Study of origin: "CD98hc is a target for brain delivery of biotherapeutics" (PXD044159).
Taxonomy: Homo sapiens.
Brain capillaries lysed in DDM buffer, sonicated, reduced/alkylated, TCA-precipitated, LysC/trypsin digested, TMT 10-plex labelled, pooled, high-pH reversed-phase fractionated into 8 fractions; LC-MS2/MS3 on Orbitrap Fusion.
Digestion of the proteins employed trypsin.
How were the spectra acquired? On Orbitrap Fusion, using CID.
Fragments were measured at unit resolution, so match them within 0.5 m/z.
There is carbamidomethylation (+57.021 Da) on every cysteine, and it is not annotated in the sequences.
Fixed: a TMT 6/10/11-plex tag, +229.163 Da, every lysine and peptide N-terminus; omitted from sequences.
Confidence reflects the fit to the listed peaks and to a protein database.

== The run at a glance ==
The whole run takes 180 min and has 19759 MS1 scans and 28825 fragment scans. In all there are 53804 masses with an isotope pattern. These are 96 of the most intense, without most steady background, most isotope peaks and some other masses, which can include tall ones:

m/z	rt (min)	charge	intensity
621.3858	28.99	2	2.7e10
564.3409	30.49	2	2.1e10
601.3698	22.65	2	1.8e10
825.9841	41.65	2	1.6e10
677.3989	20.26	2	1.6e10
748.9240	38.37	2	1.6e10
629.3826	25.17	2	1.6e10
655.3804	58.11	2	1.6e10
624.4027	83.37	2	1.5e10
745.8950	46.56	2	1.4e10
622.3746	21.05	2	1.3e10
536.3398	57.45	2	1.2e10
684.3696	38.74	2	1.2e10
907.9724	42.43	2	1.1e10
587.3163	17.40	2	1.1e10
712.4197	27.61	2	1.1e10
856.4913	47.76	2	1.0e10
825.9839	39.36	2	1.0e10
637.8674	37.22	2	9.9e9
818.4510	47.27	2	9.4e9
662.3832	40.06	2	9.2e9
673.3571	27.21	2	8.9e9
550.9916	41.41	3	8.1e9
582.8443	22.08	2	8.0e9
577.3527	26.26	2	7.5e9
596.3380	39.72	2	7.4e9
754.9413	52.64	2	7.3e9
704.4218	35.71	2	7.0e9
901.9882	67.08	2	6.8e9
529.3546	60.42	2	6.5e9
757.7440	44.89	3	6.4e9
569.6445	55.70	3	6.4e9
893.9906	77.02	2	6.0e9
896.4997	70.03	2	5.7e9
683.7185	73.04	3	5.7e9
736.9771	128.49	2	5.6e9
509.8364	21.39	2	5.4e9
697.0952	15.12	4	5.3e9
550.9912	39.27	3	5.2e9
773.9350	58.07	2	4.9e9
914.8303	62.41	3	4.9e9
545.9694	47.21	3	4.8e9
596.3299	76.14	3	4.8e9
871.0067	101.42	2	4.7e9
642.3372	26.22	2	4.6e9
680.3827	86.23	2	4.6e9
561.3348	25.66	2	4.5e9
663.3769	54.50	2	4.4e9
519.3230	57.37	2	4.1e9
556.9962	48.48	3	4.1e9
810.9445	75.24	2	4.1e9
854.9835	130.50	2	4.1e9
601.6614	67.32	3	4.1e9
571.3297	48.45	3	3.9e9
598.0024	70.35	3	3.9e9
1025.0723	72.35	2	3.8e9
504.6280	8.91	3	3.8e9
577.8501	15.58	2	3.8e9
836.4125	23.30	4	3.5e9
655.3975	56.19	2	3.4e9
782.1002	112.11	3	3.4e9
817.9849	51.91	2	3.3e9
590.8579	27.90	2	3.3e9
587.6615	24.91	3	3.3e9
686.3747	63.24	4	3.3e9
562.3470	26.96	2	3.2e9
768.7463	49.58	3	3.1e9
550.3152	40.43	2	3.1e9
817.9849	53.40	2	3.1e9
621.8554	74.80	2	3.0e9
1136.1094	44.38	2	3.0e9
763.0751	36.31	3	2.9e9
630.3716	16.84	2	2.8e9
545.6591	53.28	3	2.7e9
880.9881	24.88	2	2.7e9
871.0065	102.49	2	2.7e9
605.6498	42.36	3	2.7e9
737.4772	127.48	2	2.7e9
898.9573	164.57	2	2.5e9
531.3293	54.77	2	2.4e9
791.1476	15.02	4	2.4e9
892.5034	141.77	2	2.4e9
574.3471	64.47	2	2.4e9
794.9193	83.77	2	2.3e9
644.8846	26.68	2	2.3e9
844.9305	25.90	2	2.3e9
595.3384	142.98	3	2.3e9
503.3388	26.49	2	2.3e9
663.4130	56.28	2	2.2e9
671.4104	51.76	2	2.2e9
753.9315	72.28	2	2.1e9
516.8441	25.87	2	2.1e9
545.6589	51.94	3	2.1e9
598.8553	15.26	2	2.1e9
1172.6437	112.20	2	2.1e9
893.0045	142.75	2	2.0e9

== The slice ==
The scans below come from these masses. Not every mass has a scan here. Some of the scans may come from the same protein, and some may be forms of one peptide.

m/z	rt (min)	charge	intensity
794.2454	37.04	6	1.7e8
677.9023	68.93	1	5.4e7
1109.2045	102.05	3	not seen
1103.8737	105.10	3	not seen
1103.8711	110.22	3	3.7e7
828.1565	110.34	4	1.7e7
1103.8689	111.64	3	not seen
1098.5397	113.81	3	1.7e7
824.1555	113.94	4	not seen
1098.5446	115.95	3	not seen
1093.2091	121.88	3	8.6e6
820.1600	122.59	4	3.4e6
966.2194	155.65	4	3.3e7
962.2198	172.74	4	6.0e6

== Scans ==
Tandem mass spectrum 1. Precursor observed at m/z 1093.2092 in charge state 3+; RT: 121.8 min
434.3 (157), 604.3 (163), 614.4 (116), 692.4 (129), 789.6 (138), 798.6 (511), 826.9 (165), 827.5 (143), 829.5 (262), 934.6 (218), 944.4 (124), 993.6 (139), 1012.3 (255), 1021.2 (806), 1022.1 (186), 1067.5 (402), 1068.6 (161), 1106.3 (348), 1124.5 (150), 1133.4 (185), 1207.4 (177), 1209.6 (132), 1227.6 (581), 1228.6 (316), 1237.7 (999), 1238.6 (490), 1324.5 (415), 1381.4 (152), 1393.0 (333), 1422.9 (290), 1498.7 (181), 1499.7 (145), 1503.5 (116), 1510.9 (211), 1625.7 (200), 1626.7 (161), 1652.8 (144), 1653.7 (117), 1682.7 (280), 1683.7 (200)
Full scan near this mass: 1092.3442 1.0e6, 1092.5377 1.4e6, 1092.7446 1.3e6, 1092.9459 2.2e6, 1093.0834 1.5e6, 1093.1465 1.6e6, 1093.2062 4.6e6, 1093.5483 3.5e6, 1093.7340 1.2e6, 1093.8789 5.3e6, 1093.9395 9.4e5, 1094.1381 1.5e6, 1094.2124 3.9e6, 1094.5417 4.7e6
Top hit: GFP(ox)GPPGPDGLP(ox)GSMGPP(ox)GTPSVDHGFLVTR, speculative
Protein: Collagen alpha-1(IV) chain (COL4A1, P02462), if the peptide is right
Marked peaks:
434.3 157 b2
604.3 163 b4
614.4 116 y11++
692.4 129 y6
789.6 138 y15-H2O++
798.6 511 y15++
826.9 165 y16++
827.5 143 unknown
829.5 262 y7
934.6 218 unknown
944.4 124 y8
993.6 139 unknown
1012.3 255 unknown
1021.2 806 y20++
1022.1 186 unknown
1067.5 402 b9
1068.6 161 b9 iso1
1106.3 348 y22++
1124.5 150 b10
1133.4 185 unknown
1207.4 177 unknown
1209.6 132 y11-H2O or a11
1227.6 581 y11
1228.6 316 y11 iso1
1237.7 999 b11
1238.6 490 b11 iso1
1324.5 415 unknown
1381.4 152 unknown
1393.0 333 unknown
1422.9 290 y29++
1498.7 181 y14
1499.7 145 y14 iso1
1503.5 116 unknown
1510.9 211 unknown
1625.7 200 b15
1626.7 161 b15 iso1
1652.8 144 y16
1653.7 117 y16 iso1
1682.7 280 b16
1683.7 200 b16 iso1

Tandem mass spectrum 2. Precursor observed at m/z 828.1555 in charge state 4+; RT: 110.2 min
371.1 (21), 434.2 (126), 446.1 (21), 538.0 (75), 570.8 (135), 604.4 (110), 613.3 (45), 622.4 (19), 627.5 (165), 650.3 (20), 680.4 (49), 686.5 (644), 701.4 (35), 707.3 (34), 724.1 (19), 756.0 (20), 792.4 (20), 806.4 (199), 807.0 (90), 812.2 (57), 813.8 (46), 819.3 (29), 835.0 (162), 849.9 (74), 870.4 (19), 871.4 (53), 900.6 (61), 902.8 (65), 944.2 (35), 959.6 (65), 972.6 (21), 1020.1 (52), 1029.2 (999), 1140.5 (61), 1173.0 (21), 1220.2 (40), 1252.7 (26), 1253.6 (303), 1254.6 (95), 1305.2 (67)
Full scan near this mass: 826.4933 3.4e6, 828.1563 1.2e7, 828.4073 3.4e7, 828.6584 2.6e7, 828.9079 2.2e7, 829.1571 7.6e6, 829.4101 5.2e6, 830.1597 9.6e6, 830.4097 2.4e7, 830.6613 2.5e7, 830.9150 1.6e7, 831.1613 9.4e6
Top hit: GFP(ox)GPP(ox)GPDGLP(ox)GSMGPP(ox)GTP(ox)SVDHGFLVTR, speculative; alternatively GFP(ox)GPP(ox)GPDGLP(ox)GSMGP(ox)P(ox)GTPSVDHGFLVTR, speculative
The fragments leave the site open.
Protein: Collagen alpha-1(IV) chain (COL4A1, P02462), if the peptide is right
Marked peaks for the leading candidate:
371.1 21 unknown
434.2 126 b2
446.1 21 unknown
538.0 75 unknown
570.8 135 b10++
604.4 110 b4
613.3 45 unknown
622.4 19 unknown
627.5 165 b11++
650.3 20 unknown
680.4 49 unknown
686.5 644 y20+++
701.4 35 b5
707.3 34 unknown
724.1 19 unknown
756.0 20 unknown
792.4 20 unknown
806.4 199 y15++
807.0 90 unknown
812.2 57 unknown
813.8 46 unknown
819.3 29 unknown
835.0 162 y16++
849.9 74 b16++
870.4 19 unknown
871.4 53 b7
900.6 61 y17++
902.8 65 unknown
944.2 35 y18++
959.6 65 unknown
972.6 21 y19++
1020.1 52 y20-H2O++
1029.2 999 y20++
1140.5 61 b10
1173.0 21 unknown
1220.2 40 y24++
1252.7 26 unknown
1253.6 303 b11
1254.6 95 b11 iso1
1305.2 67 y26++

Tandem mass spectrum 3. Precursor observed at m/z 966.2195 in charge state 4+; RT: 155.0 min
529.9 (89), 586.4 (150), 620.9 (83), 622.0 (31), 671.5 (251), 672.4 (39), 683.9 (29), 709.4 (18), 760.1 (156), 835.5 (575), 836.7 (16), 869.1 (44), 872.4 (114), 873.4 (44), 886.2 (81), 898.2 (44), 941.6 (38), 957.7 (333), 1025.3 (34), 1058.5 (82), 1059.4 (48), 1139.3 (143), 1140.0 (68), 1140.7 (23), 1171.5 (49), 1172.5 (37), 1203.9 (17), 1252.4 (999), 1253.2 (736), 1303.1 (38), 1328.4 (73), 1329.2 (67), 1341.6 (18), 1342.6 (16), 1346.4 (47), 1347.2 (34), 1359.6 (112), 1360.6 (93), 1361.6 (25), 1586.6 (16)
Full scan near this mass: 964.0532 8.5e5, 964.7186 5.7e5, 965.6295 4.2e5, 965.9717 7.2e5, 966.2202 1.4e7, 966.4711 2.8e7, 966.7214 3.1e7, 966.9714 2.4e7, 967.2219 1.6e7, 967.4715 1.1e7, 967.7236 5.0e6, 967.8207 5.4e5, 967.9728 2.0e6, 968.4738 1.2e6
Top hit: NDYSYWLSTPEPMPM(ox)SM(ox)APITGENIRPFISR, tentative; alternatively NDYSYWLSTPEPM(ox)PMSM(ox)APITGENIRPFISR, speculative; alternatively NDYSYWLSTPEPM(ox)PM(ox)SMAPITGENIRPFISR, speculative
The fragments leave the site open.
Protein: Collagen alpha-1(IV) chain (COL4A1, P02462)
Marked peaks for the leading candidate:
529.9 89 b6++
586.4 150 b7++
620.9 83 unknown
622.0 31 unknown
671.5 251 unknown
672.4 39 unknown
683.9 29 y18+++
709.4 18 b4
760.1 156 y20+++
835.5 575 y22+++
836.7 16 unknown
869.1 44 unknown
872.4 114 b5
873.4 44 b5 iso1
886.2 81 unknown
898.2 44 unknown
941.6 38 unknown
957.7 333 unknown
1025.3 34 y18++
1058.5 82 b6
1059.4 48 b6 iso1
1139.3 143 y20++
1140.0 68 unknown
1140.7 23 unknown
1171.5 49 b7
1172.5 37 b7 iso1
1203.9 17 unknown
1252.4 999 y22++
1253.2 736 unknown
1303.1 38 unknown
1328.4 73 unknown
1329.2 67 unknown
1341.6 18 unknown
1342.6 16 unknown
1346.4 47 y24++
1347.2 34 unknown
1359.6 112 b9
1360.6 93 b9 iso1
1361.6 25 unknown
1586.6 16 unknown

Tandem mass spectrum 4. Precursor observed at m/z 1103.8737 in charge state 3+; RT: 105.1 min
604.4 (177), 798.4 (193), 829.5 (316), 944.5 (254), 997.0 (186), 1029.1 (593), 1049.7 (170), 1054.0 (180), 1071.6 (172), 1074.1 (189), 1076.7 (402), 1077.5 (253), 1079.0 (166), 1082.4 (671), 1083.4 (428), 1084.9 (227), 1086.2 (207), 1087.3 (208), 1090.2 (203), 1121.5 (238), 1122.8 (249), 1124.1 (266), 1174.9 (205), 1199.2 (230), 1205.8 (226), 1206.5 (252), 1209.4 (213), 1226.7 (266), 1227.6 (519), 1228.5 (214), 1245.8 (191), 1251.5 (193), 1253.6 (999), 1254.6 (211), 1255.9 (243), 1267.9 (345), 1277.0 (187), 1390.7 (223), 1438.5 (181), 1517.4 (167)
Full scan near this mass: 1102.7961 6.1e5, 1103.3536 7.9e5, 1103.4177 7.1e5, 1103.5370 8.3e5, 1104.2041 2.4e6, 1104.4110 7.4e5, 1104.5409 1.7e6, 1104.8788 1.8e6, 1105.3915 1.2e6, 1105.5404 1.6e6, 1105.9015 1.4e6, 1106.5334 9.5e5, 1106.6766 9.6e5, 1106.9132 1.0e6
Top hit: GFP(ox)GPP(ox)GPDGLP(ox)GSM(ox)GPP(ox)GTPSVDHGFLVTR, tentative
Protein: Collagen alpha-1(IV) chain (COL4A1, P02462), if the peptide is right
Marked peaks:
604.4 177 b4
798.4 193 y15++
829.5 316 y7
944.5 254 y8
997.0 186 unknown
1029.1 593 y20++
1049.7 170 unknown
1054.0 180 unknown
1071.6 172 unknown
1074.1 189 unknown
1076.7 402 y21-H2O++
1077.5 253 unknown
1079.0 166 unknown
1082.4 671 unknown
1083.4 428 unknown
1084.9 227 unknown
1086.2 207 unknown
1087.3 208 unknown
1090.2 203 unknown
1121.5 238 unknown
1122.8 249 unknown
1124.1 266 unknown
1174.9 205 unknown
1199.2 230 unknown
1205.8 226 unknown
1206.5 252 unknown
1209.4 213 unknown
1226.7 266 unknown
1227.6 519 y11
1228.5 214 y11 iso1
1245.8 191 unknown
1251.5 193 unknown
1253.6 999 b11
1254.6 211 b11 iso1
1255.9 243 unknown
1267.9 345 unknown
1277.0 187 unknown
1390.7 223 unknown
1438.5 181 y29++
1517.4 167 unknown

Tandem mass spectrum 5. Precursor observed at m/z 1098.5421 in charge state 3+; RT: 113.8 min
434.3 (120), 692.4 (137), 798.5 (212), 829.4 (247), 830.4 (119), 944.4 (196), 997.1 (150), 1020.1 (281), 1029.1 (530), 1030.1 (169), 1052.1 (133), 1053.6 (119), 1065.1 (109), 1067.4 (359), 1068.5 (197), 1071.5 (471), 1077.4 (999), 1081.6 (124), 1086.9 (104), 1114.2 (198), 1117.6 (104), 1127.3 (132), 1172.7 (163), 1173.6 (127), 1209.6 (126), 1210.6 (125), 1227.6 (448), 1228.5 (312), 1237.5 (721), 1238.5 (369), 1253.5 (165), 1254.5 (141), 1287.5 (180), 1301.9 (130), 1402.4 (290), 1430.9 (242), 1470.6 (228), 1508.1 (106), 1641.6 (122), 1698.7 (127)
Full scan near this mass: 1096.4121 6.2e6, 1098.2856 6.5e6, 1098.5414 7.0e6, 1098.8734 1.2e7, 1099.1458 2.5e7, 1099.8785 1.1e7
Top hit: GFP(ox)GPPGPDGLP(ox)GSM(ox)GPP(ox)GTPSVDHGFLVTR, speculative; alternatively GFPGPP(ox)GPDGLP(ox)GSM(ox)GPP(ox)GTPSVDHGFLVTR, speculative
The fragments leave the site open.
Protein: Collagen alpha-1(IV) chain (COL4A1, P02462), if the peptide is right
Marked peaks for the leading candidate:
434.3 120 b2
692.4 137 y6
798.5 212 y15++ or b6
829.4 247 y7
830.4 119 y7 iso1
944.4 196 y8 or y18++
997.1 150 unknown
1020.1 281 y20-H2O++
1029.1 530 y20++
1030.1 169 unknown
1052.1 133 unknown
1053.6 119 unknown
1065.1 109 unknown
1067.4 359 b9
1068.5 197 b9 iso1
1071.5 471 unknown
1077.4 999 unknown
1081.6 124 unknown
1086.9 104 unknown
1114.2 198 y22++
1117.6 104 unknown
1127.3 132 unknown
1172.7 163 unknown
1173.6 127 unknown
1209.6 126 y11-H2O or a11
1210.6 125 unknown
1227.6 448 y11
1228.5 312 y11 iso1
1237.5 721 b11
1238.5 369 b11 iso1
1253.5 165 unknown
1254.5 141 unknown
1287.5 180 unknown
1301.9 130 b25++
1402.4 290 unknown
1430.9 242 y29++
1470.6 228 unknown
1508.1 106 unknown
1641.6 122 b15
1698.7 127 b16

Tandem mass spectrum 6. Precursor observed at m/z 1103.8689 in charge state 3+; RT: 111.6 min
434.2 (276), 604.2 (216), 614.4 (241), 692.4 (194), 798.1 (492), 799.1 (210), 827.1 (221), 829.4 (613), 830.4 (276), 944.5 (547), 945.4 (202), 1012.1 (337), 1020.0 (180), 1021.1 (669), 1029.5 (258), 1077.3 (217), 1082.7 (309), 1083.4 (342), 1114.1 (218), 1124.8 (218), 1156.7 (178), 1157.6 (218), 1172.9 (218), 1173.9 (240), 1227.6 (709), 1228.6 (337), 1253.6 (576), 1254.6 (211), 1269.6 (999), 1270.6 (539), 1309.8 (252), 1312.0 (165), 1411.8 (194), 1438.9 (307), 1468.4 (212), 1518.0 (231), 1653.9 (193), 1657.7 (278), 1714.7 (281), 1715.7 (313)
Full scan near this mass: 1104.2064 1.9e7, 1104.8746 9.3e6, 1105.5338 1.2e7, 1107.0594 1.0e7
Top hit: GFP(ox)GP(ox)P(ox)GPDGLP(ox)GSMGPP(ox)GTPSVDHGFLVTR, speculative; alternatively GFP(ox)GPP(ox)GP(ox)DGLP(ox)GSMGPP(ox)GTPSVDHGFLVTR, speculative
The fragments leave the site open.
Protein: Collagen alpha-1(IV) chain (COL4A1, P02462), if the peptide is right
Marked peaks for the leading candidate:
434.2 276 b2
604.2 216 b4
614.4 241 y11++
692.4 194 y6
798.1 492 y15++
799.1 210 unknown
827.1 221 y16++
829.4 613 y7
830.4 276 unknown
944.5 547 y8
945.4 202 y8 iso1
1012.1 337 unknown
1020.0 180 unknown
1021.1 669 y20++
1029.5 258 unknown
1077.3 217 y21++
1082.7 309 unknown
1083.4 342 unknown
1114.1 218 unknown
1124.8 218 unknown
1156.7 178 unknown
1157.6 218 unknown
1172.9 218 unknown
1173.9 240 unknown
1227.6 709 y11
1228.6 337 y11 iso1
1253.6 576 unknown
1254.6 211 unknown
1269.6 999 b11
1270.6 539 b11 iso1
1309.8 252 b25++
1312.0 165 unknown
1411.8 194 b27++
1438.9 307 y29++
1468.4 212 b28++
1518.0 231 b29++
1653.9 193 unknown
1657.7 278 b15
1714.7 281 b16
1715.7 313 b16 iso1

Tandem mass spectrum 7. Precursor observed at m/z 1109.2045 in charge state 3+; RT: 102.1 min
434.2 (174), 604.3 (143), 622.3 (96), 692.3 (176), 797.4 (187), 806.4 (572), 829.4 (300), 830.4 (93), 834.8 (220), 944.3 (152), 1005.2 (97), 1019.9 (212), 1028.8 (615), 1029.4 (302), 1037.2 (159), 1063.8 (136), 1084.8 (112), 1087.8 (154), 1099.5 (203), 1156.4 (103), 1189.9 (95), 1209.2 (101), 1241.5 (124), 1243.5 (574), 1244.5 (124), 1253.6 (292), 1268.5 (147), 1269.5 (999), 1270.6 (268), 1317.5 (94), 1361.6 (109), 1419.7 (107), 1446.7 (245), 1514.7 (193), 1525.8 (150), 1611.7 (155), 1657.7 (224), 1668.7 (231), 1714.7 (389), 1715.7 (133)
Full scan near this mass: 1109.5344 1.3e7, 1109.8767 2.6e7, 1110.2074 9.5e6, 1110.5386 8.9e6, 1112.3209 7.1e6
Top hit: GFP(ox)GP(ox)P(ox)GPDGLP(ox)GSMGPP(ox)GTP(ox)SVDHGFLVTR, tentative; alternatively GFP(ox)GPP(ox)GP(ox)DGLP(ox)GSMGPP(ox)GTP(ox)SVDHGFLVTR, speculative
The fragments leave the site open.
Protein: Collagen alpha-1(IV) chain (COL4A1, P02462), if the peptide is right
Marked peaks for the leading candidate:
434.2 174 b2
604.3 143 b4
622.3 96 y11++
692.3 176 y6
797.4 187 y15-H2O++
806.4 572 y15++
829.4 300 y7
830.4 93 unknown
834.8 220 y16++
944.3 152 y8 or y18++
1005.2 97 unknown
1019.9 212 y20-H2O++
1028.8 615 y20++
1029.4 302 unknown
1037.2 159 unknown
1063.8 136 unknown
1084.8 112 unknown
1087.8 154 unknown
1099.5 203 b9
1156.4 103 b10
1189.9 95 unknown
1209.2 101 unknown
1241.5 124 a11
1243.5 574 y11
1244.5 124 y11 iso1
1253.6 292 unknown
1268.5 147 unknown
1269.5 999 b11
1270.6 268 b11 iso1
1317.5 94 b25++
1361.6 109 y27++
1419.7 107 b27++
1446.7 245 y29++
1514.7 193 y14
1525.8 150 b29++
1611.7 155 y15
1657.7 224 b15
1668.7 231 y16
1714.7 389 b16
1715.7 133 b16 iso1

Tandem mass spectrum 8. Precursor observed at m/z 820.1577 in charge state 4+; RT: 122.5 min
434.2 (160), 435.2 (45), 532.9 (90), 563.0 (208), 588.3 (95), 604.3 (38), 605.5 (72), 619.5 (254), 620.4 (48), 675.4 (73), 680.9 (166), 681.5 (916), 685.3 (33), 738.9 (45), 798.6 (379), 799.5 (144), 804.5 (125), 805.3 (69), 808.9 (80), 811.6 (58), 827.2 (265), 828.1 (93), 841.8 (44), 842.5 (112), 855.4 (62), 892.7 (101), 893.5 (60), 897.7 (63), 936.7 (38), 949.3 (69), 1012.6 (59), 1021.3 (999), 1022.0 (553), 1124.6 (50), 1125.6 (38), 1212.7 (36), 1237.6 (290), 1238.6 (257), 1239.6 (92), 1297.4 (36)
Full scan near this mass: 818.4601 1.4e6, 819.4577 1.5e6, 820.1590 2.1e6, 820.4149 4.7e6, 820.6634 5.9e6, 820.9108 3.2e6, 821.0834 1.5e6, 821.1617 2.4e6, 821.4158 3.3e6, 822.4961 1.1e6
Top hit: GFPGPP(ox)GPDGLP(ox)GSMGPP(ox)GTPSVDHGFLVTR, speculative
Protein: Collagen alpha-1(IV) chain (COL4A1, P02462), if the peptide is right
Marked peaks:
434.2 160 b2
435.2 45 b2 iso1
532.9 90 y15+++
563.0 208 b10++
588.3 95 b4
604.3 38 unknown
605.5 72 unknown
619.5 254 b11++
620.4 48 unknown
675.4 73 unknown
680.9 166 unknown
681.5 916 unknown
685.3 33 b5
738.9 45 unknown
798.6 379 y15++
799.5 144 unknown
804.5 125 b15-H2O++
805.3 69 unknown
808.9 80 unknown
811.6 58 unknown
827.2 265 y16++
828.1 93 unknown
841.8 44 b16++
842.5 112 unknown
855.4 62 b7
892.7 101 y17++
893.5 60 unknown
897.7 63 y27+++
936.7 38 unknown
949.3 69 unknown
1012.6 59 unknown
1021.3 999 y20++
1022.0 553 unknown
1124.6 50 b10
1125.6 38 b10 iso1
1212.7 36 unknown
1237.6 290 b11
1238.6 257 b11 iso1
1239.6 92 unknown
1297.4 36 y26++

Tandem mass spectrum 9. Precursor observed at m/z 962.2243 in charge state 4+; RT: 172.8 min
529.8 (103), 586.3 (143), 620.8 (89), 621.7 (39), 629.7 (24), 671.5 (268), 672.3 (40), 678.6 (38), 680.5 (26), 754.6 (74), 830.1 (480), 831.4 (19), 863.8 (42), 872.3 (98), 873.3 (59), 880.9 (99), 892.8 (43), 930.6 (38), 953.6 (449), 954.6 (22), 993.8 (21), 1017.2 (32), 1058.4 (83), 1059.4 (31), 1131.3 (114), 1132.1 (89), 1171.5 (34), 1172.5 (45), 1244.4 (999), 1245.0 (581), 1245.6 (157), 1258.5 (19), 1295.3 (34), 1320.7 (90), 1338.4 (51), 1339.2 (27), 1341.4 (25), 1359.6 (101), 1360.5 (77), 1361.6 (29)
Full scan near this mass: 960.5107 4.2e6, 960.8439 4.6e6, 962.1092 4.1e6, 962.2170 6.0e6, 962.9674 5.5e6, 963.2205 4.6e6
Top hit: NDYSYWLSTPEPMPMSMAPITGENIRP(ox)FISR, speculative; alternatively NDYSYWLSTPEPMPMSM(ox)APITGENIRPFISR, speculative; alternatively NDYSYWLSTPEPMPM(ox)SMAPITGENIRPFISR, speculative
The fragments leave the site open.
Protein: Collagen alpha-1(IV) chain (COL4A1, P02462), if the peptide is right
Marked peaks for the leading candidate:
529.8 103 b6++
586.3 143 b7++
620.8 89 unknown
621.7 39 unknown
629.7 24 unknown
671.5 268 unknown
672.3 40 unknown
678.6 38 unknown
680.5 26 unknown
754.6 74 y20+++
830.1 480 y22+++
831.4 19 unknown
863.8 42 unknown
872.3 98 b5
873.3 59 b5 iso1
880.9 99 unknown
892.8 43 unknown
930.6 38 unknown
953.6 449 unknown
954.6 22 unknown
993.8 21 unknown
1017.2 32 y18++
1058.4 83 b6
1059.4 31 b6 iso1
1131.3 114 y20++
1132.1 89 unknown
1171.5 34 b7
1172.5 45 unknown
1244.4 999 y22++
1245.0 581 unknown
1245.6 157 unknown
1258.5 19 b8
1295.3 34 unknown
1320.7 90 unknown
1338.4 51 y24++
1339.2 27 unknown
1341.4 25 unknown
1359.6 101 b9
1360.5 77 b9 iso1
1361.6 29 unknown

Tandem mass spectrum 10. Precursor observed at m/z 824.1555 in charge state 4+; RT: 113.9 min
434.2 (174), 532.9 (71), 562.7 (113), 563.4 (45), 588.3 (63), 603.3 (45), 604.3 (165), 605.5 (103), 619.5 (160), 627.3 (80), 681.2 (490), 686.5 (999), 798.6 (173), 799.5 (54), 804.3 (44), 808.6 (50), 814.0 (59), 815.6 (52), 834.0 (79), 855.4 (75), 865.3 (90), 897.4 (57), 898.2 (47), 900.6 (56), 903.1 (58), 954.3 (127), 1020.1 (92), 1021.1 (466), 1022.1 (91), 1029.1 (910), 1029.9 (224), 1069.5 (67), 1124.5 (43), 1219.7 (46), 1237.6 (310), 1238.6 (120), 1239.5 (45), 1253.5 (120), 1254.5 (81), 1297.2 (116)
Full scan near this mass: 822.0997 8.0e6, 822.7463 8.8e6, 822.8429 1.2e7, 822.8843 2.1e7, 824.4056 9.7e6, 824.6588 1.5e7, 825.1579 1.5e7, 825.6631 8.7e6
Top hit: none found

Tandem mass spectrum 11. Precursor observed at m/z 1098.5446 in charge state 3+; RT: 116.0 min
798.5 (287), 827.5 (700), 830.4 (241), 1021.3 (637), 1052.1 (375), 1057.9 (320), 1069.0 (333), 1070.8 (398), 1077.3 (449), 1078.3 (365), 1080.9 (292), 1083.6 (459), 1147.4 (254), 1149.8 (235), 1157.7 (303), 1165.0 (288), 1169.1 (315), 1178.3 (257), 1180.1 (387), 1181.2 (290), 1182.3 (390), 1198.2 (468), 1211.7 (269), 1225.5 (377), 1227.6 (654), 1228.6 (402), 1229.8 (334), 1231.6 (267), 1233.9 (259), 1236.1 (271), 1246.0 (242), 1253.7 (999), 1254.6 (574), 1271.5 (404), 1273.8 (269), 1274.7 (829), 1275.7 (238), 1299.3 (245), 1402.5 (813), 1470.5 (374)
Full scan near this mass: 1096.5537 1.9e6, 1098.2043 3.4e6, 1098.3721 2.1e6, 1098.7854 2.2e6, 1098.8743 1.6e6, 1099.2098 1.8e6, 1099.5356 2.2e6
Top hit: GFP(ox)GPP(ox)GPDGLP(ox)GSMGPP(ox)GTPSVDHGFLVTR, speculative
Protein: Collagen alpha-1(IV) chain (COL4A1, P02462), if the peptide is right
Marked peaks:
798.5 287 y15++
827.5 700 unknown
830.4 241 unknown
1021.3 637 y20++
1052.1 375 unknown
1057.9 320 unknown
1069.0 333 unknown
1070.8 398 unknown
1077.3 449 unknown
1078.3 365 unknown
1080.9 292 unknown
1083.6 459 b9
1147.4 254 unknown
1149.8 235 unknown
1157.7 303 unknown
1165.0 288 unknown
1169.1 315 unknown
1178.3 257 unknown
1180.1 387 unknown
1181.2 290 unknown
1182.3 390 unknown
1198.2 468 unknown
1211.7 269 unknown
1225.5 377 unknown
1227.6 654 y11
1228.6 402 y11 iso1
1229.8 334 unknown
1231.6 267 y25-H2O++
1233.9 259 unknown
1236.1 271 unknown
1246.0 242 unknown
1253.7 999 b11
1254.6 574 b11 iso1
1271.5 404 unknown
1273.8 269 unknown
1274.7 829 unknown
1275.7 238 unknown
1299.3 245 unknown
1402.5 813 unknown
1470.5 374 unknown

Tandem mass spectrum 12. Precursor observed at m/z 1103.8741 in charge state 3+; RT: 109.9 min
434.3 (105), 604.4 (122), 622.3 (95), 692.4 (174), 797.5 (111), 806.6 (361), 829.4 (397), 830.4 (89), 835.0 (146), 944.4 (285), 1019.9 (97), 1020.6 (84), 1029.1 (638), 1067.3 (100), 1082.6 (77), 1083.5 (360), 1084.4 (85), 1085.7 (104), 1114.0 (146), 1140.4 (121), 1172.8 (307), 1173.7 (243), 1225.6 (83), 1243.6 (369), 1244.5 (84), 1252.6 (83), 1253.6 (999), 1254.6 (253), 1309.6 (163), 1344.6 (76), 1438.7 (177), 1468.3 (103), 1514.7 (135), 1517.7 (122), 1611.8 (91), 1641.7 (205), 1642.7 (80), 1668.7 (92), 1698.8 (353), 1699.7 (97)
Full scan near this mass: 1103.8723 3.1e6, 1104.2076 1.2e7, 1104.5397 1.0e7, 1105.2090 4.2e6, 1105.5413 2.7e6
Top hit: GFP(ox)GPP(ox)GPDGLP(ox)GSMGPP(ox)GTP(ox)SVDHGFLVTR, fair
Protein: Collagen alpha-1(IV) chain (COL4A1, P02462), if the peptide is right
Marked peaks:
434.3 105 b2
604.4 122 b4
622.3 95 y11++
692.4 174 y6
797.5 111 y15-H2O++
806.6 361 y15++
829.4 397 y7
830.4 89 y7 iso1
835.0 146 y16++
944.4 285 y8
1019.9 97 unknown
1020.6 84 unknown
1029.1 638 y20++
1067.3 100 unknown
1082.6 77 unknown
1083.5 360 b9
1084.4 85 b9 iso1
1085.7 104 y21++
1114.0 146 y22++
1140.4 121 b10
1172.8 307 unknown
1173.7 243 unknown
1225.6 83 y11-H2O or a11
1243.6 369 y11
1244.5 84 y11 iso1
1252.6 83 unknown
1253.6 999 b11
1254.6 253 b11 iso1
1309.6 163 b25++
1344.6 76 y12
1438.7 177 y29++
1468.3 103 b28++
1514.7 135 y14
1517.7 122 b29++
1611.8 91 y15
1641.7 205 b15
1642.7 80 b15 iso1
1668.7 92 y16
1698.8 353 b16
1699.7 97 b16 iso1

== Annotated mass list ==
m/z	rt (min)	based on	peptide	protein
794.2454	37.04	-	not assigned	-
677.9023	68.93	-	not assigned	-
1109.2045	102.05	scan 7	GFP(ox)GP(ox)P(ox)GPDGLP(ox)GSMGPP(ox)GTP(ox)SVDHGFLVTR (only a guess)	COL4A1, if the peptide is right
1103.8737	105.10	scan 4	GFP(ox)GPP(ox)GPDGLP(ox)GSM(ox)GPP(ox)GTPSVDHGFLVTR (only a guess)	COL4A1, if the peptide is right
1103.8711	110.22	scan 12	GFP(ox)GPP(ox)GPDGLP(ox)GSMGPP(ox)GTP(ox)SVDHGFLVTR (uncertain)	COL4A1, if the peptide is right
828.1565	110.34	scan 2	GFP(ox)GPP(ox)GPDGLP(ox)GSMGPP(ox)GTP(ox)SVDHGFLVTR (only a guess)	COL4A1, if the peptide is right
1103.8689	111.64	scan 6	GFP(ox)GP(ox)P(ox)GPDGLP(ox)GSMGPP(ox)GTPSVDHGFLVTR (only a guess)	COL4A1, if the peptide is right
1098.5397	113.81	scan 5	GFP(ox)GPPGPDGLP(ox)GSM(ox)GPP(ox)GTPSVDHGFLVTR (only a guess)	COL4A1, if the peptide is right
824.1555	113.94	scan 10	not assigned	-
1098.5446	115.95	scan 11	GFP(ox)GPP(ox)GPDGLP(ox)GSMGPP(ox)GTPSVDHGFLVTR (only a guess)	COL4A1, if the peptide is right
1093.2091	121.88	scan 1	GFP(ox)GPPGPDGLP(ox)GSMGPP(ox)GTPSVDHGFLVTR (only a guess)	COL4A1, if the peptide is right
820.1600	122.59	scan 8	GFPGPP(ox)GPDGLP(ox)GSMGPP(ox)GTPSVDHGFLVTR (only a guess)	COL4A1, if the peptide is right
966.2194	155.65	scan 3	NDYSYWLSTPEPMPM(ox)SM(ox)APITGENIRPFISR (site uncertain)	COL4A1
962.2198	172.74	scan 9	NDYSYWLSTPEPMPMSMAPITGENIRP(ox)FISR (only a guess)	COL4A1, if the peptide is right